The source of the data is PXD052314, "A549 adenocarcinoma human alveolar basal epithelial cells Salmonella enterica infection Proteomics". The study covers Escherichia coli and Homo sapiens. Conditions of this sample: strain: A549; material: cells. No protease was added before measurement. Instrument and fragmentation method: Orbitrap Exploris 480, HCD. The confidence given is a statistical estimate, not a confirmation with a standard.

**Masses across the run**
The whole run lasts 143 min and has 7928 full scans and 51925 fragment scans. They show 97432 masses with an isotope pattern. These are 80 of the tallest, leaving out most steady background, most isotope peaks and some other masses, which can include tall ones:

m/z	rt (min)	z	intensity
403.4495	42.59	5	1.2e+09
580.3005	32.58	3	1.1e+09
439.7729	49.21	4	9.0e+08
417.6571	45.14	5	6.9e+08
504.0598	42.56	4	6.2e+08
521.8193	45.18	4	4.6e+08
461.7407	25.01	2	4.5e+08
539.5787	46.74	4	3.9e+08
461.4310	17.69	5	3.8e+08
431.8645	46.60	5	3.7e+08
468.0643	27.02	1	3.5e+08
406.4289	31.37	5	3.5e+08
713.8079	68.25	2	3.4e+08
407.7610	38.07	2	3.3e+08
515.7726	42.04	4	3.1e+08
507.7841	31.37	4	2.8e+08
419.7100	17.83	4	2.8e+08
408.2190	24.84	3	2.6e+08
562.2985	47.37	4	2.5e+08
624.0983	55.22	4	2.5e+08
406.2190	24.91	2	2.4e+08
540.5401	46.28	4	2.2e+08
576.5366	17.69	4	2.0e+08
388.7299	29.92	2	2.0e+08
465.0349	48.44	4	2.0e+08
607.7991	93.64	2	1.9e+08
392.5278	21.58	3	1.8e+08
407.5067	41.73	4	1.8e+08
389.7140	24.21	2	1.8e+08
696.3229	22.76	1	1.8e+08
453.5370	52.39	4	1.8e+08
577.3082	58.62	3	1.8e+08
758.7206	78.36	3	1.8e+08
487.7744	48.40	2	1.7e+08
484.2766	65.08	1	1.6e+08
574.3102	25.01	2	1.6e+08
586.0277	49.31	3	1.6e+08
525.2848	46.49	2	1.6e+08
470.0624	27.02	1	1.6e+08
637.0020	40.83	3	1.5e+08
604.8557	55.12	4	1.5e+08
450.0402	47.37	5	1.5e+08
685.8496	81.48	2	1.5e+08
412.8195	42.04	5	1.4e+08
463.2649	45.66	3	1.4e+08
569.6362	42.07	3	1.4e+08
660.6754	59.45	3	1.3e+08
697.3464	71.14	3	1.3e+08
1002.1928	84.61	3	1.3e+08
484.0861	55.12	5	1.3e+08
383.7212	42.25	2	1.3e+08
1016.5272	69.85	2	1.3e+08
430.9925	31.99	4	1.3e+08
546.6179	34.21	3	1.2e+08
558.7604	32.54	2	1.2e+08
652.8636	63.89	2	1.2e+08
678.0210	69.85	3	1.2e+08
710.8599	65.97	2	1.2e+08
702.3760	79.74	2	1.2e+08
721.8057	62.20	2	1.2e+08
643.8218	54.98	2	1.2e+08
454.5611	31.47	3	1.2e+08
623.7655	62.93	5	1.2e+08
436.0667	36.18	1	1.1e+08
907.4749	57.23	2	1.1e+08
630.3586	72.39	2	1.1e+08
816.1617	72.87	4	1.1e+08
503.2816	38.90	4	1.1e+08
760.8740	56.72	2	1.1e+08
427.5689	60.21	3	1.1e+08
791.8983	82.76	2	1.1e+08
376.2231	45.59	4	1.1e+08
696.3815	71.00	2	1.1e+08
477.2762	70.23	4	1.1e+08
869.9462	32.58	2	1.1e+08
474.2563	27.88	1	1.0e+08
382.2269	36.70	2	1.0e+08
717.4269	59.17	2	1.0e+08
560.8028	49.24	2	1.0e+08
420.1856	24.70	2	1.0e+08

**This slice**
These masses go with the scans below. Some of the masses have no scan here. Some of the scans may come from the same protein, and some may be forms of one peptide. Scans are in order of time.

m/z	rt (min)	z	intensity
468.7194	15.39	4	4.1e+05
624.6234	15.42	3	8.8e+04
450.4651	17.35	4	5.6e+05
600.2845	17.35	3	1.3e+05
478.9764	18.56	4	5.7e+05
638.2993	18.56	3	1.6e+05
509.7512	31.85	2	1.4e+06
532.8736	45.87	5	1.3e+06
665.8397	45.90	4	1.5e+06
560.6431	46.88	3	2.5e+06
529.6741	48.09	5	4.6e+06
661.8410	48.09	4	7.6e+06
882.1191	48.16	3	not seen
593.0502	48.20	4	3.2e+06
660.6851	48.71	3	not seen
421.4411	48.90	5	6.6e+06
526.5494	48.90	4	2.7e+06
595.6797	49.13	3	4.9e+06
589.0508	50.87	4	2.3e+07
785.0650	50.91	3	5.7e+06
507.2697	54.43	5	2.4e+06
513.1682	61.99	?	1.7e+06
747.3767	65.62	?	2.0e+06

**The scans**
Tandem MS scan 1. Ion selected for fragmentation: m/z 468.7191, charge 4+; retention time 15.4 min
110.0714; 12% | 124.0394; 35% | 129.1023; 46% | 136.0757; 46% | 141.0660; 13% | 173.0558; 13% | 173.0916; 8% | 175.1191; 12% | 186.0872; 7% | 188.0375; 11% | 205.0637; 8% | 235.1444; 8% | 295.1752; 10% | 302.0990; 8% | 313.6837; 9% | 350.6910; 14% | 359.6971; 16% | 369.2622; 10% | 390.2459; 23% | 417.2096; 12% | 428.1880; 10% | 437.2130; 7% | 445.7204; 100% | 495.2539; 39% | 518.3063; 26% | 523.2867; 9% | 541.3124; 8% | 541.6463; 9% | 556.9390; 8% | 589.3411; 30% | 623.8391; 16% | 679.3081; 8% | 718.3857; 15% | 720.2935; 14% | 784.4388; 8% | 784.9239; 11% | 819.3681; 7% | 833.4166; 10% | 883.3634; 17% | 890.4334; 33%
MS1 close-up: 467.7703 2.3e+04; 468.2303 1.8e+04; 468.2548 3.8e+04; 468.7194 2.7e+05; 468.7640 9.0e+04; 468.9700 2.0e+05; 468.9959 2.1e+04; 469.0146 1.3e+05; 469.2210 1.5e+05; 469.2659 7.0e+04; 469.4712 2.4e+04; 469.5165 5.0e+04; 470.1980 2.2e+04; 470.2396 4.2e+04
Top hit: GM(ox)GQKDSYVGDEAQSKR
Probability: 0.99
From: Actin, cytoplasmic 2 (ACTG1, P63261) (or a close relative)
Ion assignments:
110.0714; 12% [n/a] | 124.0394; 35% [n/a] | 129.1023; 46% [n/a] | 136.0757; 46% [Y immonium] | 141.0660; 13% [b2-64] | 173.0558; 13% [internal GD] | 173.0916; 8% [n/a] | 175.1191; 12% [y1] | 186.0872; 7% [internal GQ] | 188.0375; 11% [n/a] | 205.0637; 8% [b2] | 235.1444; 8% [n/a] | 295.1752; 10% [y5(2+)] | 302.0990; 8% [internal GDE] | 313.6837; 9% [n/a] | 350.6910; 14% [y6-18(2+)] | 359.6971; 16% [y6(2+)] | 369.2622; 10% [n/a] | 390.2459; 23% [y3] | 417.2096; 12% [y7(2+)] | 428.1880; 10% [n/a] | 437.2130; 7% [n/a] | 445.7204; 100% [y8(2+)] | 495.2539; 39% [y9(2+)] | 518.3063; 26% [y4] | 523.2867; 9% [n/a] | 541.3124; 8% [n/a] | 541.6463; 9% [n/a] | 556.9390; 8% [n/a] | 589.3411; 30% [y5] | 623.8391; 16% [n/a] | 679.3081; 8% [n/a] | 718.3857; 15% [y6] | 720.2935; 14% [b7] | 784.4388; 8% [n/a] | 784.9239; 11% [n/a] | 819.3681; 7% [b8-64] | 833.4166; 10% [y7] | 883.3634; 17% [b8] | 890.4334; 33% [y8]

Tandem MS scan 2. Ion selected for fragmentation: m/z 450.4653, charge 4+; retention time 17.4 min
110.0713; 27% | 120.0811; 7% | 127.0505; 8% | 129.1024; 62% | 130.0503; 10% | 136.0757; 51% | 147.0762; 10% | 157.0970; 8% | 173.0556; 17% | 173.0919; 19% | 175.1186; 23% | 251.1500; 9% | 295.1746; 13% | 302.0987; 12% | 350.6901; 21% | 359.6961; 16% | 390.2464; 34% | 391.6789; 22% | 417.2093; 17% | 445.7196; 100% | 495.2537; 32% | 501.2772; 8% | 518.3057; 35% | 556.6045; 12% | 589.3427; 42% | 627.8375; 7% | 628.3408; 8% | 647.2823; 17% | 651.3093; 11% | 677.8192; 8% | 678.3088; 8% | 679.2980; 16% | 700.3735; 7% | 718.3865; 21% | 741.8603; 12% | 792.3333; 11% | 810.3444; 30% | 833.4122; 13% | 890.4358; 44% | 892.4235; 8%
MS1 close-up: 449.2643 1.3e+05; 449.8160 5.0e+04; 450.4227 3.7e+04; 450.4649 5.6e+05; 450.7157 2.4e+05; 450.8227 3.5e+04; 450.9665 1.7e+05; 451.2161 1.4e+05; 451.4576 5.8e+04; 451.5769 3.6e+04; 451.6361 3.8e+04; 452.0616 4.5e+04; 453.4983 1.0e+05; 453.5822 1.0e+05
Relative to scan 1, this peptide measures about 73.02 Da lighter. Recurring here: that scan's y5(2+), y6, y6(2+), y7, y7(2+), y8, y8(2+) and y9(2+). Shifted by that mass: scan 1's b7 to 647.28 (b6 here), b8 to 810.34 (b7 here).
Top hit: MGQKDSYVGDEAQSKR
Probability: 0.99
From: Actin, cytoplasmic 2 (ACTG1, P63261) (or a close relative)
Ion assignments:
110.0713; 27% [n/a] | 120.0811; 7% [n/a] | 127.0505; 8% [n/a] | 129.1024; 62% [internal VG-28] | 130.0503; 10% [n/a] | 136.0757; 51% [Y immonium] | 147.0762; 10% [n/a] | 157.0970; 8% [internal VG] | 173.0556; 17% [internal GD] | 173.0919; 19% [n/a] | 175.1186; 23% [y1] | 251.1500; 9% [n/a] | 295.1746; 13% [y5(2+)] | 302.0987; 12% [internal GDE] | 350.6901; 21% [y6-18(2+)] | 359.6961; 16% [y6(2+)] | 390.2464; 34% [y3] | 391.6789; 22% [n/a] | 417.2093; 17% [y7(2+)] | 445.7196; 100% [y8(2+)] | 495.2537; 32% [y9(2+)] | 501.2772; 8% [y4-17] | 518.3057; 35% [y4] | 556.6045; 12% [y15(3+)] | 589.3427; 42% [y5] | 627.8375; 7% [n/a] | 628.3408; 8% [n/a] | 647.2823; 17% [b6] | 651.3093; 11% [n/a] | 677.8192; 8% [y12(2+)] | 678.3088; 8% [n/a] | 679.2980; 16% [n/a] | 700.3735; 7% [y6-18] | 718.3865; 21% [y6] | 741.8603; 12% [y13(2+)] | 792.3333; 11% [b7-18] | 810.3444; 30% [b7] | 833.4122; 13% [y7] | 890.4358; 44% [y8] | 892.4235; 8% [n/a]

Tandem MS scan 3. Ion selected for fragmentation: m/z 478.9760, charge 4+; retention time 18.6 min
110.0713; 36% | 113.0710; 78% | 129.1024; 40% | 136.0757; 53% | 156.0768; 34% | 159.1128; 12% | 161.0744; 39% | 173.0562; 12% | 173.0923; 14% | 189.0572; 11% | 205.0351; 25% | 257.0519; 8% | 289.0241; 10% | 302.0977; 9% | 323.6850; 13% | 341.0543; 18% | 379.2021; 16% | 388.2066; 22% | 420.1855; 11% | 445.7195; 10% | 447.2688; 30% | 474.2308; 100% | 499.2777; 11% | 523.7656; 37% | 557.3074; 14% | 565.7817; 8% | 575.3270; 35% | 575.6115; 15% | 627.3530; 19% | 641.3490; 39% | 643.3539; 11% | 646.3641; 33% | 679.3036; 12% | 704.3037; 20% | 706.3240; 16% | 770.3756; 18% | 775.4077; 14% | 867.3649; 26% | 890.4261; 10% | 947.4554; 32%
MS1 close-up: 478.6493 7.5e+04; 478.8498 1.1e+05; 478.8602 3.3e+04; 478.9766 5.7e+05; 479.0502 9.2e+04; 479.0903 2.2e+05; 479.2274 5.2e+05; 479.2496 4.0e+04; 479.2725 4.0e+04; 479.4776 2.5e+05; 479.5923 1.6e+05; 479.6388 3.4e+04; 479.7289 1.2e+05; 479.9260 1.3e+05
Top hit: GMGQKDSYVGDEAQSKRG
Probability: 0.99
From: Actin, cytoplasmic 2 (ACTG1, P63261) (or a close relative)
Ion assignments:
110.0713; 36% [n/a] | 113.0710; 78% [n/a] | 129.1024; 40% [n/a] | 136.0757; 53% [Y immonium] | 156.0768; 34% [n/a] | 159.1128; 12% [n/a] | 161.0744; 39% [a2] | 173.0562; 12% [internal GD] | 173.0923; 14% [n/a] | 189.0572; 11% [n/a] | 205.0351; 25% [n/a] | 257.0519; 8% [n/a] | 289.0241; 10% [n/a] | 302.0977; 9% [internal GDE] | 323.6850; 13% [y6(2+)] | 341.0543; 18% [n/a] | 379.2021; 16% [y7-18(2+)] | 388.2066; 22% [y7(2+)] | 420.1855; 11% [n/a] | 445.7195; 10% [y8(2+)] | 447.2688; 30% [y4] | 474.2308; 100% [y9(2+)] | 499.2777; 11% [n/a] | 523.7656; 37% [y10(2+)] | 557.3074; 14% [n/a] | 565.7817; 8% [n/a] | 575.3270; 35% [y5] | 575.6115; 15% [y16(3+)] | 627.3530; 19% [n/a] | 641.3490; 39% [n/a] | 643.3539; 11% [n/a] | 646.3641; 33% [y6] | 679.3036; 12% [n/a] | 704.3037; 20% [b7] | 706.3240; 16% [y13(2+)] | 770.3756; 18% [y14(2+)] | 775.4077; 14% [y7] | 867.3649; 26% [b8] | 890.4261; 10% [y8] | 947.4554; 32% [y9]

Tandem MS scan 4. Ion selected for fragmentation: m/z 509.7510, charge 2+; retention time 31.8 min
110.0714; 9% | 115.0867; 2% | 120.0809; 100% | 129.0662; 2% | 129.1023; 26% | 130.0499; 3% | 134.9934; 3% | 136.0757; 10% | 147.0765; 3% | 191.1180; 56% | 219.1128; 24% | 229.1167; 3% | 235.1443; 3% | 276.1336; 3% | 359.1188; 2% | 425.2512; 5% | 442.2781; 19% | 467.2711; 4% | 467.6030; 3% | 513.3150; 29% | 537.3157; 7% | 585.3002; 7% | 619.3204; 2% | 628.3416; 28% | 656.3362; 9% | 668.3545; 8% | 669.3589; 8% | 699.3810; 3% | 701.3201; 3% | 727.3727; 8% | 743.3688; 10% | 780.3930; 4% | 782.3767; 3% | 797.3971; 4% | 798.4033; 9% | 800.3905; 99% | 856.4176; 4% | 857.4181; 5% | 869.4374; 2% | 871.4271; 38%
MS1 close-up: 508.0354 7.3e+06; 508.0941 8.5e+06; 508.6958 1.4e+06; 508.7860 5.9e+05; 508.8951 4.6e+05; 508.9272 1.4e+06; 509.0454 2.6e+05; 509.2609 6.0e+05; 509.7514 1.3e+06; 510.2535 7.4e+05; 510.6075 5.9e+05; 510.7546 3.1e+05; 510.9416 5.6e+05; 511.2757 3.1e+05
Top hit: FAGDDAPRAV
Probability: 0.99
From: Actin, cytoplasmic 2 (ACTG1, P63261) (or a close relative)
Ion assignments:
110.0714; 9% [n/a] | 115.0867; 2% [n/a] | 120.0809; 100% [F immonium] | 129.0662; 2% [internal AG] | 129.1023; 26% [n/a] | 130.0499; 3% [n/a] | 134.9934; 3% [n/a] | 136.0757; 10% [n/a] | 147.0765; 3% [n/a] | 191.1180; 56% [a2] | 219.1128; 24% [b2] | 229.1167; 3% [n/a] | 235.1443; 3% [n/a] | 276.1336; 3% [b3] | 359.1188; 2% [internal AGDD] | 425.2512; 5% [y4-17] | 442.2781; 19% [y4] | 467.2711; 4% [n/a] | 467.6030; 3% [n/a] | 513.3150; 29% [y5] | 537.3157; 7% [n/a] | 585.3002; 7% [n/a] | 619.3204; 2% [n/a] | 628.3416; 28% [y6] | 656.3362; 9% [n/a] | 668.3545; 8% [n/a] | 669.3589; 8% [n/a] | 699.3810; 3% [n/a] | 701.3201; 3% [n/a] | 727.3727; 8% [n/a] | 743.3688; 10% [y7] | 780.3930; 4% [n/a] | 782.3767; 3% [y8-18] | 797.3971; 4% [n/a] | 798.4033; 9% [n/a] | 800.3905; 99% [y8] | 856.4176; 4% [n/a] | 857.4181; 5% [n/a] | 869.4374; 2% [n/a] | 871.4271; 38% [y9]

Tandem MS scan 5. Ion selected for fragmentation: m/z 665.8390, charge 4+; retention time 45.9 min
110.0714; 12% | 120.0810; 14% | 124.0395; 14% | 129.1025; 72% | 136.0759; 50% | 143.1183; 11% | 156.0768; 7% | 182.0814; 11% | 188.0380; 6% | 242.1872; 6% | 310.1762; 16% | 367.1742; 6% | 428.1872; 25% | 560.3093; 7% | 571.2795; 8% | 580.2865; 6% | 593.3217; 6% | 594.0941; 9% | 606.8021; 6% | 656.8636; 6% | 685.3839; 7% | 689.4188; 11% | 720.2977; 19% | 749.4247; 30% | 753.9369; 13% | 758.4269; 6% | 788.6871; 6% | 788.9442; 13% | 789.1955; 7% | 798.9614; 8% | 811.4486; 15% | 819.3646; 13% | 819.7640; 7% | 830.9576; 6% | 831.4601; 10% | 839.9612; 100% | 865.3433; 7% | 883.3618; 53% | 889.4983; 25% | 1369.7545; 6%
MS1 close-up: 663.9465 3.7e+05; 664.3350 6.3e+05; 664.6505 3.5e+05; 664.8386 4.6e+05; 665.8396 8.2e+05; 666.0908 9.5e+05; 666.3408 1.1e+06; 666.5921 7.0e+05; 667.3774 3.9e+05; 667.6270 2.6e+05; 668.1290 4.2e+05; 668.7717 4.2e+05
Compared with scan 1, the neutral mass is about 788.48 Da heavier. Shared peaks include that scan's b7 and b8. Shifted by that mass, divided by the ion's charge: that scan's y5(2+) to 689.42 (y12(2+) here), y6(2+) to 753.94 (y13(2+) here), y7(2+) to 811.45 (y14(2+) here), y8(2+) to 839.96 (y15(2+) here), y9(2+) to 889.50 (y16(2+) here).
Top hit: GM(ox)GQKDSYVGDEAQSKRGILTLKY
Probability: 0.90
From: Actin, cytoplasmic 2 (ACTG1, P63261) (or a close relative)
Ion assignments:
110.0714; 12% [n/a] | 120.0810; 14% [n/a] | 124.0395; 14% [n/a] | 129.1025; 72% [n/a] | 136.0759; 50% [Y immonium] | 143.1183; 11% [n/a] | 156.0768; 7% [n/a] | 182.0814; 11% [y1] | 188.0380; 6% [n/a] | 242.1872; 6% [internal LK] | 310.1762; 16% [y2] | 367.1742; 6% [n/a] | 428.1872; 25% [n/a] | 560.3093; 7% [y15(3+)] | 571.2795; 8% [n/a] | 580.2865; 6% [n/a] | 593.3217; 6% [n/a] | 594.0941; 9% [n/a] | 606.8021; 6% [n/a] | 656.8636; 6% [n/a] | 685.3839; 7% [n/a] | 689.4188; 11% [y12(2+)] | 720.2977; 19% [b7] | 749.4247; 30% [n/a] | 753.9369; 13% [y13(2+)] | 758.4269; 6% [n/a] | 788.6871; 6% [n/a] | 788.9442; 13% [n/a] | 789.1955; 7% [n/a] | 798.9614; 8% [n/a] | 811.4486; 15% [y14(2+)] | 819.3646; 13% [b8-64] | 819.7640; 7% [n/a] | 830.9576; 6% [y15-18(2+)] | 831.4601; 10% [y15-18(2+) M+1] | 839.9612; 100% [y15(2+)] | 865.3433; 7% [b8-18] | 883.3618; 53% [b8] | 889.4983; 25% [y16(2+)] | 1369.7545; 6% [n/a]

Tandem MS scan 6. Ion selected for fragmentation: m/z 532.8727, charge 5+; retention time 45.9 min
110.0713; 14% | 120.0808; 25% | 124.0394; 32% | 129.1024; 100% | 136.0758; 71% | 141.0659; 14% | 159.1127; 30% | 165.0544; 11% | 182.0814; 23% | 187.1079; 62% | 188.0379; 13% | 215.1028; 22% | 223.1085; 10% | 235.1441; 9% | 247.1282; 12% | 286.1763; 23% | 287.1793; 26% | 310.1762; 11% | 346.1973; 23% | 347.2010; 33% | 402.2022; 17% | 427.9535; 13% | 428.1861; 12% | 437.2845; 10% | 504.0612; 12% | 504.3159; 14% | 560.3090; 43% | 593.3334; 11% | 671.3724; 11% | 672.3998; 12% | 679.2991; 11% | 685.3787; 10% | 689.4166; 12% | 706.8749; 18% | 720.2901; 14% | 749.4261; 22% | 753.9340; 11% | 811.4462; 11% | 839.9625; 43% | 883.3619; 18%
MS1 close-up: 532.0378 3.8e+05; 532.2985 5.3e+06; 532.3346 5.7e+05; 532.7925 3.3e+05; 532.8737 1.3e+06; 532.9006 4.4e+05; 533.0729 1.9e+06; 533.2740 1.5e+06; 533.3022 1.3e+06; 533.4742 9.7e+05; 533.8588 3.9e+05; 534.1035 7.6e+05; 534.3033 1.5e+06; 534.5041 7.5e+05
Same neutral mass as scan 5, in a different charge state and at about the same time. Recurring here: scan 5's b8, y1, y2, y12(2+), y13(2+), y14(2+), y15(2+) and y15(3+).
Top hit: GM(ox)GQKDSYVGDEAQSKRGILTLKY
Probability: 0.90
From: Actin, cytoplasmic 2 (ACTG1, P63261) (or a close relative)
Ion assignments:
110.0713; 14% [n/a] | 120.0808; 25% [n/a] | 124.0394; 32% [n/a] | 129.1024; 100% [n/a] | 136.0758; 71% [Y immonium] | 141.0659; 14% [b2-64] | 159.1127; 30% [n/a] | 165.0544; 11% [n/a] | 182.0814; 23% [y1] | 187.1079; 62% [n/a] | 188.0379; 13% [n/a] | 215.1028; 22% [n/a] | 223.1085; 10% [n/a] | 235.1441; 9% [n/a] | 247.1282; 12% [n/a] | 286.1763; 23% [n/a] | 287.1793; 26% [n/a] | 310.1762; 11% [y2] | 346.1973; 23% [n/a] | 347.2010; 33% [n/a] | 402.2022; 17% [n/a] | 427.9535; 13% [n/a] | 428.1861; 12% [n/a] | 437.2845; 10% [n/a] | 504.0612; 12% [n/a] | 504.3159; 14% [n/a] | 560.3090; 43% [y15(3+)] | 593.3334; 11% [y16(3+)] | 671.3724; 11% [n/a] | 672.3998; 12% [n/a] | 679.2991; 11% [n/a] | 685.3787; 10% [n/a] | 689.4166; 12% [y12(2+)] | 706.8749; 18% [n/a] | 720.2901; 14% [b7] | 749.4261; 22% [n/a] | 753.9340; 11% [y13(2+)] | 811.4462; 11% [y14(2+)] | 839.9625; 43% [y15(2+)] | 883.3619; 18% [b8]

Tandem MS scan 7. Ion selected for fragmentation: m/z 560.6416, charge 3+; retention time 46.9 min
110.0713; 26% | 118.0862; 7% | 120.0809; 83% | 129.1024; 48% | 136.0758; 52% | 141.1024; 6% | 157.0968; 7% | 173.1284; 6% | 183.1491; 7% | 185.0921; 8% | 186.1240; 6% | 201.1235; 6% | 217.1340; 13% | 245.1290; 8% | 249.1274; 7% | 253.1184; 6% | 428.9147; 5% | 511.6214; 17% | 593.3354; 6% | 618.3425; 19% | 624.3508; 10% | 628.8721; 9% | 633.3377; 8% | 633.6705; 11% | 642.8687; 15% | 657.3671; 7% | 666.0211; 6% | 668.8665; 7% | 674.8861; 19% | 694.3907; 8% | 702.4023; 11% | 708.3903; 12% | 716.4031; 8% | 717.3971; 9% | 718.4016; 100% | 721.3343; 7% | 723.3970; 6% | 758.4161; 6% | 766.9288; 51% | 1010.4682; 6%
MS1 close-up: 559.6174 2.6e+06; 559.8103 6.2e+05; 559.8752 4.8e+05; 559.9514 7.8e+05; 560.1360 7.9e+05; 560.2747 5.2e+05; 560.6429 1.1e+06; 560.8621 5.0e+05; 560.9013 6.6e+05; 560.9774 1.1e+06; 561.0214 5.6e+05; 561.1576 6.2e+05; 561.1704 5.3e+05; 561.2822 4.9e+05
Top hit: FPSIVGRPRHQGVMV
Probability: 0.90
From: Actin, cytoplasmic 2 (ACTG1, P63261) (or a close relative)
Ion assignments:
110.0713; 26% [H immonium] | 118.0862; 7% [y1] | 120.0809; 83% [F immonium] | 129.1024; 48% [internal VG-28] | 136.0758; 52% [n/a] | 141.1024; 6% [n/a] | 157.0968; 7% [internal VG] | 173.1284; 6% [internal SI-28] | 183.1491; 7% [n/a] | 185.0921; 8% [internal PS] | 186.1240; 6% [n/a] | 201.1235; 6% [internal SI] | 217.1340; 13% [a2] | 245.1290; 8% [b2] | 249.1274; 7% [y2] | 253.1184; 6% [n/a] | 428.9147; 5% [n/a] | 511.6214; 17% [y14(3+)] | 593.3354; 6% [n/a] | 618.3425; 19% [y11(2+)] | 624.3508; 10% [n/a] | 628.8721; 9% [n/a] | 633.3377; 8% [n/a] | 633.6705; 11% [n/a] | 642.8687; 15% [n/a] | 657.3671; 7% [n/a] | 666.0211; 6% [n/a] | 668.8665; 7% [n/a] | 674.8861; 19% [y12(2+)] | 694.3907; 8% [n/a] | 702.4023; 11% [n/a] | 708.3903; 12% [n/a] | 716.4031; 8% [b13(2+)] | 717.3971; 9% [n/a] | 718.4016; 100% [y13(2+)] | 721.3343; 7% [n/a] | 723.3970; 6% [n/a] | 758.4161; 6% [y14-17(2+)] | 766.9288; 51% [y14(2+)] | 1010.4682; 6% [n/a]

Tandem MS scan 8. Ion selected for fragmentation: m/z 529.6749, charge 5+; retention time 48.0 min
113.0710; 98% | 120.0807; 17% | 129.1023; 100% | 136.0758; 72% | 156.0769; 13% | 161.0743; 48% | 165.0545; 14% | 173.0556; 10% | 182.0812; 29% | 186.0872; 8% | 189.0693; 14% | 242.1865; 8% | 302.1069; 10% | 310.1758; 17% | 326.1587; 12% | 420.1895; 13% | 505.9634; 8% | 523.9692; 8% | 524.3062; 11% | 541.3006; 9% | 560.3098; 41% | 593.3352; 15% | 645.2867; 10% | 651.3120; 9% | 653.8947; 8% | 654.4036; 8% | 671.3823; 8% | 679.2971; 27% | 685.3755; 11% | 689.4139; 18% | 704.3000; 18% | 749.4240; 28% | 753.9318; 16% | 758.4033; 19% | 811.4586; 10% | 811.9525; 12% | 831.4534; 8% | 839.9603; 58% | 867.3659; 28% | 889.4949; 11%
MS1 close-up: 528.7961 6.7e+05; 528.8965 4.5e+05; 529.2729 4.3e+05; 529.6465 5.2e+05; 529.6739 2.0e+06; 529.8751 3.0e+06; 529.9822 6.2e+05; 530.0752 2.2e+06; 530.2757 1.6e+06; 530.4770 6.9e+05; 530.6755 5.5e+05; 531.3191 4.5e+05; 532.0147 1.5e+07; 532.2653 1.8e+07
Relative to scan 5, the neutral mass is about 15.99 Da lighter. The peaks in common include scan 5's y1, y2, y12(2+), y13(2+), y15(2+), y15(3+) and y16(2+). Moved by the same mass: scan 5's b7 to 704.30, b8 to 867.37.
Top hit: GMGQKDSYVGDEAQSKRGILTLKY
Probability: 0.90
From: Actin, cytoplasmic 2 (ACTG1, P63261) (or a close relative)
Ion assignments:
113.0710; 98% [n/a] | 120.0807; 17% [n/a] | 129.1023; 100% [n/a] | 136.0758; 72% [Y immonium] | 156.0769; 13% [n/a] | 161.0743; 48% [a2] | 165.0545; 14% [n/a] | 173.0556; 10% [internal GD] | 182.0812; 29% [y1] | 186.0872; 8% [internal GQ] | 189.0693; 14% [b2] | 242.1865; 8% [internal LK] | 302.1069; 10% [n/a] | 310.1758; 17% [y2] | 326.1587; 12% [n/a] | 420.1895; 13% [n/a] | 505.9634; 8% [n/a] | 523.9692; 8% [n/a] | 524.3062; 11% [y4] | 541.3006; 9% [y14(3+)] | 560.3098; 41% [y15(3+)] | 593.3352; 15% [y16(3+)] | 645.2867; 10% [n/a] | 651.3120; 9% [n/a] | 653.8947; 8% [y11(2+)] | 654.4036; 8% [n/a] | 671.3823; 8% [n/a] | 679.2971; 27% [n/a] | 685.3755; 11% [n/a] | 689.4139; 18% [y12(2+)] | 704.3000; 18% [b7] | 749.4240; 28% [n/a] | 753.9318; 16% [y13(2+)] | 758.4033; 19% [n/a] | 811.4586; 10% [n/a] | 811.9525; 12% [n/a] | 831.4534; 8% [y15-17(2+)] | 839.9603; 58% [y15(2+)] | 867.3659; 28% [b8] | 889.4949; 11% [y16(2+)]

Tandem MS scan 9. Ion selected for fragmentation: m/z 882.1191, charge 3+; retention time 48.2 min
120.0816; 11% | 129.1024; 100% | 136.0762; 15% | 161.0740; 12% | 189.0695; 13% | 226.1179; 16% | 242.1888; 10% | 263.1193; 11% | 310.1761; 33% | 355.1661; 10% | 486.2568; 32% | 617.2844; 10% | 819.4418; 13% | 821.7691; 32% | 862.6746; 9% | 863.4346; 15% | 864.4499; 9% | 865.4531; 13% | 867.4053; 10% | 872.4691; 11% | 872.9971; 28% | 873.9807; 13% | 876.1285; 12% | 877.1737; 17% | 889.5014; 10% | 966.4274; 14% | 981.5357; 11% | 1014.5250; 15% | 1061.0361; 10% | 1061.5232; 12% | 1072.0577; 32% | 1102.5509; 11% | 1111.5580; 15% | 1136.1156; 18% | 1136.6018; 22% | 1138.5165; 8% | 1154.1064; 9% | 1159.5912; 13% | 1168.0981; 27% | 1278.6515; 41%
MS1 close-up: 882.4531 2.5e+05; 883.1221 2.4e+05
Same neutral mass as scan 8, at another charge and at about the same time. The peaks in common include scan 8's b2, y2 and y16(2+).
Top hit: GMGQKDSYVGDEAQSKRGILTLKY
Probability: 0.90
From: Actin, cytoplasmic 2 (ACTG1, P63261) (or a close relative)
Ion assignments:
120.0816; 11% [n/a] | 129.1024; 100% [n/a] | 136.0762; 15% [Y immonium] | 161.0740; 12% [a2] | 189.0695; 13% [b2] | 226.1179; 16% [n/a] | 242.1888; 10% [n/a] | 263.1193; 11% [n/a] | 310.1761; 33% [y2] | 355.1661; 10% [n/a] | 486.2568; 32% [n/a] | 617.2844; 10% [b6] | 819.4418; 13% [n/a] | 821.7691; 32% [n/a] | 862.6746; 9% [n/a] | 863.4346; 15% [n/a] | 864.4499; 9% [n/a] | 865.4531; 13% [n/a] | 867.4053; 10% [n/a] | 872.4691; 11% [n/a] | 872.9971; 28% [n/a] | 873.9807; 13% [n/a] | 876.1285; 12% [parent-18(3+)] | 877.1737; 17% [n/a] | 889.5014; 10% [y16(2+)] | 966.4274; 14% [b9] | 981.5357; 11% [n/a] | 1014.5250; 15% [y18(2+)] | 1061.0361; 10% [b20(2+)] | 1061.5232; 12% [n/a] | 1072.0577; 32% [y19(2+)] | 1102.5509; 11% [b21-18(2+)] | 1111.5580; 15% [b21(2+)] | 1136.1156; 18% [y20(2+)] | 1136.6018; 22% [n/a] | 1138.5165; 8% [n/a] | 1154.1064; 9% [n/a] | 1159.5912; 13% [b22-17(2+)] | 1168.0981; 27% [b22(2+)] | 1278.6515; 41% [n/a]

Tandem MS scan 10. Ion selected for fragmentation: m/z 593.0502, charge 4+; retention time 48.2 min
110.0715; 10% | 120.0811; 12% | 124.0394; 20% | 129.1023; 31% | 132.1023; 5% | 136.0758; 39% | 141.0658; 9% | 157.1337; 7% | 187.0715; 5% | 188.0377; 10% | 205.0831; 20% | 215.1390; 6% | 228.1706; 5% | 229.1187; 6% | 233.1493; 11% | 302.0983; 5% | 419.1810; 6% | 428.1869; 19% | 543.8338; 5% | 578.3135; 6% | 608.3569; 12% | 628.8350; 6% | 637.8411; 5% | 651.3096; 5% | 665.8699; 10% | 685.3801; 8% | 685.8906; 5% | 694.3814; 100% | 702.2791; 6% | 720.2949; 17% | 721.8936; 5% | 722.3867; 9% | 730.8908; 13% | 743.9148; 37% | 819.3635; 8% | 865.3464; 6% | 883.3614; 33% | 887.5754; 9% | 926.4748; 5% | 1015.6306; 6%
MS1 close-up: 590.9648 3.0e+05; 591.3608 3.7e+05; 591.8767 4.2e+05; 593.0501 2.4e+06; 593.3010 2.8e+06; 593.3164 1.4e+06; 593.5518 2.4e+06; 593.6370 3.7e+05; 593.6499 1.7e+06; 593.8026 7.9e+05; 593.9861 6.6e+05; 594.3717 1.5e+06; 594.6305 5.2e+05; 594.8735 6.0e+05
Against scan 5, the neutral mass is about 291.16 Da lighter. The peaks in common include scan 5's b7 and b8. Moved by the same mass, divided by the ion's charge: that scan's y12(2+) to 543.83 (y10(2+) here), y13(2+) to 608.36 (y11(2+) here), y14(2+) to 665.87 (y12(2+) here), y15(2+) to 694.38 (y13(2+) here), y16(2+) to 743.91 (y14(2+) here).
Top hit: GM(ox)GQKDSYVGDEAQSKRGILTL
Probability: 0.99
From: Actin, cytoplasmic 2 (ACTG1, P63261) (or a close relative)
Ion assignments:
110.0715; 10% [n/a] | 120.0811; 12% [n/a] | 124.0394; 20% [n/a] | 129.1023; 31% [n/a] | 132.1023; 5% [y1] | 136.0758; 39% [Y immonium] | 141.0658; 9% [b2-64] | 157.1337; 7% [n/a] | 187.0715; 5% [n/a] | 188.0377; 10% [n/a] | 205.0831; 20% [n/a] | 215.1390; 6% [y2-18] | 228.1706; 5% [n/a] | 229.1187; 6% [n/a] | 233.1493; 11% [y2] | 302.0983; 5% [internal GDE] | 419.1810; 6% [n/a] | 428.1869; 19% [n/a] | 543.8338; 5% [y10(2+)] | 578.3135; 6% [n/a] | 608.3569; 12% [y11(2+)] | 628.8350; 6% [n/a] | 637.8411; 5% [n/a] | 651.3096; 5% [n/a] | 665.8699; 10% [y12(2+)] | 685.3801; 8% [y13-18(2+)] | 685.8906; 5% [n/a] | 694.3814; 100% [y13(2+)] | 702.2791; 6% [n/a] | 720.2949; 17% [b7] | 721.8936; 5% [n/a] | 722.3867; 9% [n/a] | 730.8908; 13% [n/a] | 743.9148; 37% [y14(2+)] | 819.3635; 8% [b8-64] | 865.3464; 6% [b8-18] | 883.3614; 33% [b8] | 887.5754; 9% [y8] | 926.4748; 5% [y17(2+)] | 1015.6306; 6% [y9]

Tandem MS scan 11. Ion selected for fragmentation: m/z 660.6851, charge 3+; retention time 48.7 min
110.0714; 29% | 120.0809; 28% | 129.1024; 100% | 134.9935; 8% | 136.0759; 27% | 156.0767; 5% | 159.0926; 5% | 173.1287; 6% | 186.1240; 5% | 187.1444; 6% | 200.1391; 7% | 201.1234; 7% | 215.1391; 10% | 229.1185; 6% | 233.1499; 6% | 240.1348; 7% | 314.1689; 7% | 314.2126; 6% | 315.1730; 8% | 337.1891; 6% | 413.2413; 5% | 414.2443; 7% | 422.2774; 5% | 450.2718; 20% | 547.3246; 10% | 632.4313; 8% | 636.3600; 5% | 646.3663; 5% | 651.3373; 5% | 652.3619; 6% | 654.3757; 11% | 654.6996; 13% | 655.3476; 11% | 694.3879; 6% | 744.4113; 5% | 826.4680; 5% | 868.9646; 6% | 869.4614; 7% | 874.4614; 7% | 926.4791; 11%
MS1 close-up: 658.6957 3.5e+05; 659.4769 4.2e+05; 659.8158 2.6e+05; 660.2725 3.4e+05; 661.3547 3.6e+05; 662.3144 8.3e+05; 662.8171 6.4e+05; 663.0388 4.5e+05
Relative to scan 10, the neutral mass is about 389.14 Da lighter. Shared peaks include scan 10's y2, y13(2+) and y17(2+).
Top hit: KDSYVGDEAQSKRGILTL
Probability: 0.60
From: Actin, cytoplasmic 2 (ACTG1, P63261) (or a close relative), if the peptide is right
Ion assignments:
110.0714; 29% [n/a] | 120.0809; 28% [n/a] | 129.1024; 100% [n/a] | 134.9935; 8% [n/a] | 136.0759; 27% [Y immonium] | 156.0767; 5% [n/a] | 159.0926; 5% [n/a] | 173.1287; 6% [n/a] | 186.1240; 5% [n/a] | 187.1444; 6% [n/a] | 200.1391; 7% [n/a] | 201.1234; 7% [n/a] | 215.1391; 10% [y2-18] | 229.1185; 6% [n/a] | 233.1499; 6% [y2] | 240.1348; 7% [n/a] | 314.1689; 7% [n/a] | 314.2126; 6% [n/a] | 315.1730; 8% [n/a] | 337.1891; 6% [n/a] | 413.2413; 5% [n/a] | 414.2443; 7% [n/a] | 422.2774; 5% [n/a] | 450.2718; 20% [n/a] | 547.3246; 10% [n/a] | 632.4313; 8% [n/a] | 636.3600; 5% [n/a] | 646.3663; 5% [n/a] | 651.3373; 5% [n/a] | 652.3619; 6% [n/a] | 654.3757; 11% [n/a] | 654.6996; 13% [n/a] | 655.3476; 11% [n/a] | 694.3879; 6% [y13(2+)] | 744.4113; 5% [n/a] | 826.4680; 5% [n/a] | 868.9646; 6% [y16(2+)] | 869.4614; 7% [y16(2+) M+1] | 874.4614; 7% [b16(2+)] | 926.4791; 11% [y17(2+)]

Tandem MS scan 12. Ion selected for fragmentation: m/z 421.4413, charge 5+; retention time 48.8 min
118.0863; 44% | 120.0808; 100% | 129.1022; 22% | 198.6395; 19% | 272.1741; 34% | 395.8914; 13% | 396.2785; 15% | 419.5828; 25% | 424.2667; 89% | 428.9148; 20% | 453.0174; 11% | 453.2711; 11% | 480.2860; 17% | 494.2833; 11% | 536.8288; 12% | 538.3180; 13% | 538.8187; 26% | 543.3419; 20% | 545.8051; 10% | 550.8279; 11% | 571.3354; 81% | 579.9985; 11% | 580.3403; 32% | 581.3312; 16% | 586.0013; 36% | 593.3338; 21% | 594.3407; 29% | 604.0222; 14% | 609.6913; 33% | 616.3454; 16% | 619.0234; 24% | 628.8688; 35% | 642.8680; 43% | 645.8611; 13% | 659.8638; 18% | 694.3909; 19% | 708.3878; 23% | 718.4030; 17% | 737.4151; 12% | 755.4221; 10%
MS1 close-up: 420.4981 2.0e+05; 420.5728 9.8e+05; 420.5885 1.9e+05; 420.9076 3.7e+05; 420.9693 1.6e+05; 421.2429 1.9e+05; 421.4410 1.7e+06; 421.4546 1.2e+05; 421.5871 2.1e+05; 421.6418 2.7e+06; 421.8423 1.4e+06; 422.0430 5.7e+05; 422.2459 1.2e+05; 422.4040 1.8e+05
Top hit: PRAVFPSIVGRPRHQGVMV
Probability: 0.90
From: Actin, cytoplasmic 2 (ACTG1, P63261) (or a close relative)
Ion assignments:
118.0863; 44% [y1] | 120.0808; 100% [F immonium] | 129.1022; 22% [n/a] | 198.6395; 19% [n/a] | 272.1741; 34% [n/a] | 395.8914; 13% [n/a] | 396.2785; 15% [n/a] | 419.5828; 25% [n/a] | 424.2667; 89% [b4] | 428.9148; 20% [n/a] | 453.0174; 11% [n/a] | 453.2711; 11% [n/a] | 480.2860; 17% [n/a] | 494.2833; 11% [n/a] | 536.8288; 12% [n/a] | 538.3180; 13% [n/a] | 538.8187; 26% [n/a] | 543.3419; 20% [a5] | 545.8051; 10% [n/a] | 550.8279; 11% [n/a] | 571.3354; 81% [b5] | 579.9985; 11% [n/a] | 580.3403; 32% [n/a] | 581.3312; 16% [n/a] | 586.0013; 36% [b16(3+)] | 593.3338; 21% [n/a] | 594.3407; 29% [n/a] | 604.0222; 14% [n/a] | 609.6913; 33% [n/a] | 616.3454; 16% [n/a] | 619.0234; 24% [b17(3+)] | 628.8688; 35% [n/a] | 642.8680; 43% [n/a] | 645.8611; 13% [n/a] | 659.8638; 18% [n/a] | 694.3909; 19% [n/a] | 708.3878; 23% [n/a] | 718.4030; 17% [y13(2+)] | 737.4151; 12% [b7-18] | 755.4221; 10% [b7]

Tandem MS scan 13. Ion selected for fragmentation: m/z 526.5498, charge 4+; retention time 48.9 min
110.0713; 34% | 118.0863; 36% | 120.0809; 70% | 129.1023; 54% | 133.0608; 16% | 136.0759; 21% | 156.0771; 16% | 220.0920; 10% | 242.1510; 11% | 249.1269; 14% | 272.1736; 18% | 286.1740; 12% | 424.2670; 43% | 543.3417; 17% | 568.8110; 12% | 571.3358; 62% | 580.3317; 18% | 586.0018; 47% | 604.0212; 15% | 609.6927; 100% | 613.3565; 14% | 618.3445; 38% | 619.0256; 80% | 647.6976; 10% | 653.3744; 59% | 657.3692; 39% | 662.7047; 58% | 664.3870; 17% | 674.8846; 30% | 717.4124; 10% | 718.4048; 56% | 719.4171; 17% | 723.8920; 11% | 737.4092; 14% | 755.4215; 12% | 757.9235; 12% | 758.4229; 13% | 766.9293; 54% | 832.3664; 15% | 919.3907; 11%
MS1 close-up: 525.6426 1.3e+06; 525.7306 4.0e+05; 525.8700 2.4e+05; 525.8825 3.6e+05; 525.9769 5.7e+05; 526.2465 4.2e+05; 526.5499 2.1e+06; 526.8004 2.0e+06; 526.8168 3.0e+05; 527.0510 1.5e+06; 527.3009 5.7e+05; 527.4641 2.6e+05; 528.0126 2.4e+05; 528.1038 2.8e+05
Same neutral mass as scan 12, in a different charge state and at about the same time. Shared peaks include that scan's b4, b5, b7, b16(3+), b17(3+), y1 and y13(2+).
Top hit: PRAVFPSIVGRPRHQGVMV
Probability: 0.99
From: Actin, cytoplasmic 2 (ACTG1, P63261) (or a close relative)
Ion assignments:
110.0713; 34% [H immonium] | 118.0863; 36% [y1] | 120.0809; 70% [F immonium] | 129.1023; 54% [n/a] | 133.0608; 16% [n/a] | 136.0759; 21% [n/a] | 156.0771; 16% [n/a] | 220.0920; 10% [n/a] | 242.1510; 11% [n/a] | 249.1269; 14% [y2] | 272.1736; 18% [n/a] | 286.1740; 12% [b5(2+)] | 424.2670; 43% [b4] | 543.3417; 17% [a5] | 568.8110; 12% [y10(2+)] | 571.3358; 62% [b5] | 580.3317; 18% [n/a] | 586.0018; 47% [b16(3+)] | 604.0212; 15% [n/a] | 609.6927; 100% [n/a] | 613.3565; 14% [n/a] | 618.3445; 38% [y11(2+)] | 619.0256; 80% [b17(3+)] | 647.6976; 10% [n/a] | 653.3744; 59% [n/a] | 657.3692; 39% [n/a] | 662.7047; 58% [b18(3+)] | 664.3870; 17% [n/a] | 674.8846; 30% [y12(2+)] | 717.4124; 10% [n/a] | 718.4048; 56% [y13(2+)] | 719.4171; 17% [n/a] | 723.8920; 11% [n/a] | 737.4092; 14% [b7-18] | 755.4215; 12% [b7] | 757.9235; 12% [y14-18(2+)] | 758.4229; 13% [y14-17(2+)] | 766.9293; 54% [y14(2+)] | 832.3664; 15% [n/a] | 919.3907; 11% [n/a]

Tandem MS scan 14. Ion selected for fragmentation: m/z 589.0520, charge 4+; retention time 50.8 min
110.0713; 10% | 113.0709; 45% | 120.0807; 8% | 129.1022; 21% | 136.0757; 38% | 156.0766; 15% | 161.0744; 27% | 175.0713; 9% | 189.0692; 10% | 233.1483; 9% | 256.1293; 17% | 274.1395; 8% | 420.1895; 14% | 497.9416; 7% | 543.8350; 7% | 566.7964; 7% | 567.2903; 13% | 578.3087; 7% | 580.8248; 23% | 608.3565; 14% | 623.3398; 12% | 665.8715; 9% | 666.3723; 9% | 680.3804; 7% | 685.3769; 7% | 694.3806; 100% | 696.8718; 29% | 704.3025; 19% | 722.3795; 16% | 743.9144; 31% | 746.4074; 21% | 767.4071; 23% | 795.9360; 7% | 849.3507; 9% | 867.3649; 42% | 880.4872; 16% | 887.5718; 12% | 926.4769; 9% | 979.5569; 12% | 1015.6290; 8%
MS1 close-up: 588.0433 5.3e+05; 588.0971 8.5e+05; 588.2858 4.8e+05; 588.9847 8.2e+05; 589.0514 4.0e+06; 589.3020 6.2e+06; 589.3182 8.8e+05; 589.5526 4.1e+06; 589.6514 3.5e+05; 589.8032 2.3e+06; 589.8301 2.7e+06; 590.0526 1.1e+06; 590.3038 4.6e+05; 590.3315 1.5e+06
Relative to scan 10, this peptide measures about 15.99 Da lighter. The peaks in common include scan 10's y8, y9, y10(2+), y11(2+), y12(2+), y13(2+), y14(2+) and y17(2+). Moved by the same mass: that scan's b7 to 704.30, b8 to 867.36.
Top hit: GMGQKDSYVGDEAQSKRGILTL
Probability: 0.99
From: Actin, cytoplasmic 2 (ACTG1, P63261) (or a close relative)
Ion assignments:
110.0713; 10% [n/a] | 113.0709; 45% [n/a] | 120.0807; 8% [n/a] | 129.1022; 21% [n/a] | 136.0757; 38% [Y immonium] | 156.0766; 15% [n/a] | 161.0744; 27% [a2] | 175.0713; 9% [n/a] | 189.0692; 10% [b2] | 233.1483; 9% [y2] | 256.1293; 17% [n/a] | 274.1395; 8% [n/a] | 420.1895; 14% [n/a] | 497.9416; 7% [n/a] | 543.8350; 7% [y10(2+)] | 566.7964; 7% [n/a] | 567.2903; 13% [n/a] | 578.3087; 7% [n/a] | 580.8248; 23% [n/a] | 608.3565; 14% [y11(2+)] | 623.3398; 12% [n/a] | 665.8715; 9% [y12(2+)] | 666.3723; 9% [y12(2+) M+1] | 680.3804; 7% [n/a] | 685.3769; 7% [y13-18(2+)] | 694.3806; 100% [y13(2+)] | 696.8718; 29% [n/a] | 704.3025; 19% [b7] | 722.3795; 16% [y20(3+)] | 743.9144; 31% [y14(2+)] | 746.4074; 21% [n/a] | 767.4071; 23% [n/a] | 795.9360; 7% [n/a] | 849.3507; 9% [b8-18] | 867.3649; 42% [b8] | 880.4872; 16% [n/a] | 887.5718; 12% [y8] | 926.4769; 9% [y17(2+)] | 979.5569; 12% [n/a] | 1015.6290; 8% [y9]
Probably mixed in: QAVLSLYATGR/2 at m/z 589.83, with y5 567.29, y7 767.41, y8 880.49, y9 979.56

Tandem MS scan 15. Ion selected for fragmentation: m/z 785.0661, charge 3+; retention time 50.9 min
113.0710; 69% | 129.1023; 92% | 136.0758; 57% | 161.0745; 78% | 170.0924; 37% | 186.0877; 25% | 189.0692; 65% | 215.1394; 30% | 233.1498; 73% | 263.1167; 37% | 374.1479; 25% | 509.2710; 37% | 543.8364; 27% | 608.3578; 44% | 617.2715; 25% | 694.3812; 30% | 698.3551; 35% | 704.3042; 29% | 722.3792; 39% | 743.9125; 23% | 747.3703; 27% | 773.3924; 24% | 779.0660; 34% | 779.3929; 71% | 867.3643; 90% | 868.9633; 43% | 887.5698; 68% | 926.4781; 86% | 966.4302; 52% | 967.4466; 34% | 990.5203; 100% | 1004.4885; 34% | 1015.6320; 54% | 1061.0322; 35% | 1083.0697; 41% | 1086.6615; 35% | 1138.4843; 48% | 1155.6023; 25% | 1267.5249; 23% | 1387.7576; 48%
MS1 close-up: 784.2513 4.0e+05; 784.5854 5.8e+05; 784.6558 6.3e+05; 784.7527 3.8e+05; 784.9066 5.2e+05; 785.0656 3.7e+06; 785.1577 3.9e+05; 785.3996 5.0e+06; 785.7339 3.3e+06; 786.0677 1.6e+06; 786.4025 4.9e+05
The same neutral mass as scan 14, in a different charge state and at about the same time. Recurring here: scan 14's y8, y9, y10(2+), y11(2+), y13(2+), y14(2+), y17(2+) and y20(3+).
Top hit: GMGQKDSYVGDEAQSKRGILTL
Probability: 0.99
From: Actin, cytoplasmic 2 (ACTG1, P63261) (or a close relative)
Ion assignments:
113.0710; 69% [n/a] | 129.1023; 92% [n/a] | 136.0758; 57% [Y immonium] | 161.0745; 78% [a2] | 170.0924; 37% [n/a] | 186.0877; 25% [internal GQ] | 189.0692; 65% [b2] | 215.1394; 30% [y2-18] | 233.1498; 73% [y2] | 263.1167; 37% [n/a] | 374.1479; 25% [b4] | 509.2710; 37% [n/a] | 543.8364; 27% [y10(2+)] | 608.3578; 44% [y11(2+)] | 617.2715; 25% [b6] | 694.3812; 30% [y13(2+)] | 698.3551; 35% [n/a] | 704.3042; 29% [b7] | 722.3792; 39% [y20(3+)] | 743.9125; 23% [y14(2+)] | 747.3703; 27% [n/a] | 773.3924; 24% [n/a] | 779.0660; 34% [parent-18(3+)] | 779.3929; 71% [parent-17(3+)] | 867.3643; 90% [b8] | 868.9633; 43% [y16(2+)] | 887.5698; 68% [y8] | 926.4781; 86% [y17(2+)] | 966.4302; 52% [b9] | 967.4466; 34% [n/a] | 990.5203; 100% [y18(2+)] | 1004.4885; 34% [b19(2+)] | 1015.6320; 54% [y9] | 1061.0322; 35% [b20(2+)] | 1083.0697; 41% [y20(2+)] | 1086.6615; 35% [y10] | 1138.4843; 48% [b11] | 1155.6023; 25% [n/a] | 1267.5249; 23% [b12] | 1387.7576; 48% [y13]

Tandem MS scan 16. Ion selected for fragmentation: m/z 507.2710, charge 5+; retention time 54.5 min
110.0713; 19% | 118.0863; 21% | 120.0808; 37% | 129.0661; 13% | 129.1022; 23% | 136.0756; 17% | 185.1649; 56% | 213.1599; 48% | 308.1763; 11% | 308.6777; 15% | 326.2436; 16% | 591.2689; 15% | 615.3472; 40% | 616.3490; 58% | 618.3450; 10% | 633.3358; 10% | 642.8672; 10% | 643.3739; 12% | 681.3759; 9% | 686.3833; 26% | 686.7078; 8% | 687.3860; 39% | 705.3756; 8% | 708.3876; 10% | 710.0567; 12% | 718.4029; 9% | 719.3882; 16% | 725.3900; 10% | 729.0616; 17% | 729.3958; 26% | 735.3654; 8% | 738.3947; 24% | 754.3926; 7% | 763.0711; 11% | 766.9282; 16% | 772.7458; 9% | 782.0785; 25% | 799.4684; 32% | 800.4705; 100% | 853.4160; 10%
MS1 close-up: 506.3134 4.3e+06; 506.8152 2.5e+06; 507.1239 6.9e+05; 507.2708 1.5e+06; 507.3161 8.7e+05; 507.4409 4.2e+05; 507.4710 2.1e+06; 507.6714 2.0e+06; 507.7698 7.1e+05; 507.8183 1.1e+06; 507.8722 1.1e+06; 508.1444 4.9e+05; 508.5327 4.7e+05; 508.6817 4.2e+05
Relative to scan 12, this peptide measures about 429.15 Da heavier. Recurring here: that scan's y1 and y13(2+). Moved by the same mass: that scan's b4 to 853.42 (b9 here).
Top hit: AGDDAPRAVFPSIVGRPRHQGVMV
Probability: 0.90
From: Actin, cytoplasmic 2 (ACTG1, P63261) (or a close relative)
Ion assignments:
110.0713; 19% [H immonium] | 118.0863; 21% [y1] | 120.0808; 37% [F immonium] | 129.0661; 13% [b2] | 129.1022; 23% [n/a] | 136.0756; 17% [n/a] | 185.1649; 56% [n/a] | 213.1599; 48% [n/a] | 308.1763; 11% [n/a] | 308.6777; 15% [n/a] | 326.2436; 16% [n/a] | 591.2689; 15% [n/a] | 615.3472; 40% [n/a] | 616.3490; 58% [n/a] | 618.3450; 10% [y11(2+)] | 633.3358; 10% [n/a] | 642.8672; 10% [n/a] | 643.3739; 12% [n/a] | 681.3759; 9% [n/a] | 686.3833; 26% [n/a] | 686.7078; 8% [n/a] | 687.3860; 39% [n/a] | 705.3756; 8% [n/a] | 708.3876; 10% [n/a] | 710.0567; 12% [n/a] | 718.4029; 9% [y13(2+)] | 719.3882; 16% [n/a] | 725.3900; 10% [n/a] | 729.0616; 17% [n/a] | 729.3958; 26% [n/a] | 735.3654; 8% [n/a] | 738.3947; 24% [n/a] | 754.3926; 7% [n/a] | 763.0711; 11% [n/a] | 766.9282; 16% [y14(2+)] | 772.7458; 9% [n/a] | 782.0785; 25% [n/a] | 799.4684; 32% [n/a] | 800.4705; 100% [n/a] | 853.4160; 10% [b9]

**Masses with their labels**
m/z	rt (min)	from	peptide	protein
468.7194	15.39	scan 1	GM(ox)GQKDSYVGDEAQSKR	ACTG1 (or a close relative)
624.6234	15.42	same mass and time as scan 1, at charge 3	GM(ox)GQKDSYVGDEAQSKR	ACTG1 (or a close relative)
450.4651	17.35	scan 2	MGQKDSYVGDEAQSKR	ACTG1 (or a close relative)
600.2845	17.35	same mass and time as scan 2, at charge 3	MGQKDSYVGDEAQSKR	ACTG1 (or a close relative)
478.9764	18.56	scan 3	GMGQKDSYVGDEAQSKRG	ACTG1 (or a close relative)
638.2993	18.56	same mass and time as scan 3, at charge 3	GMGQKDSYVGDEAQSKRG	ACTG1 (or a close relative)
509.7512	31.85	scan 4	FAGDDAPRAV	ACTG1 (or a close relative)
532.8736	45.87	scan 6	GM(ox)GQKDSYVGDEAQSKRGILTLKY	ACTG1 (or a close relative)
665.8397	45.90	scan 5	GM(ox)GQKDSYVGDEAQSKRGILTLKY	ACTG1 (or a close relative)
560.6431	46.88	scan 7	FPSIVGRPRHQGVMV	ACTG1 (or a close relative)
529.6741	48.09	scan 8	GMGQKDSYVGDEAQSKRGILTLKY	ACTG1 (or a close relative)
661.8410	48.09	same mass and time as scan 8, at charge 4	GMGQKDSYVGDEAQSKRGILTLKY	ACTG1 (or a close relative)
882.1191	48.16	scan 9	GMGQKDSYVGDEAQSKRGILTLKY	ACTG1 (or a close relative)
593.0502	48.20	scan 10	GM(ox)GQKDSYVGDEAQSKRGILTL	ACTG1 (or a close relative)
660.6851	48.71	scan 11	KDSYVGDEAQSKRGILTL (uncertain)	ACTG1 (or a close relative), if the peptide is right
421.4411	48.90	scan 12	PRAVFPSIVGRPRHQGVMV	ACTG1 (or a close relative)
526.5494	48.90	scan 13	PRAVFPSIVGRPRHQGVMV	ACTG1 (or a close relative)
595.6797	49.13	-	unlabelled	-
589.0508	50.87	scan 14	GMGQKDSYVGDEAQSKRGILTL	ACTG1 (or a close relative)
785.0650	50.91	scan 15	GMGQKDSYVGDEAQSKRGILTL	ACTG1 (or a close relative)
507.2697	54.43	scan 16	AGDDAPRAVFPSIVGRPRHQGVMV	ACTG1 (or a close relative)
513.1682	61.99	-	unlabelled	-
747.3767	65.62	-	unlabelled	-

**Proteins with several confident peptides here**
- Scans 1, 2, 3, 4, 5, 6, 7, 8, 9, 10, 12, 13, 14, 15 and 16: 9 peptides of Actin, cytoplasmic 2 (ACTG1, P63261). These scans cover residues 21-69 of its 375 residues. Each could also come from a close relative. Scan 11 may belong here too.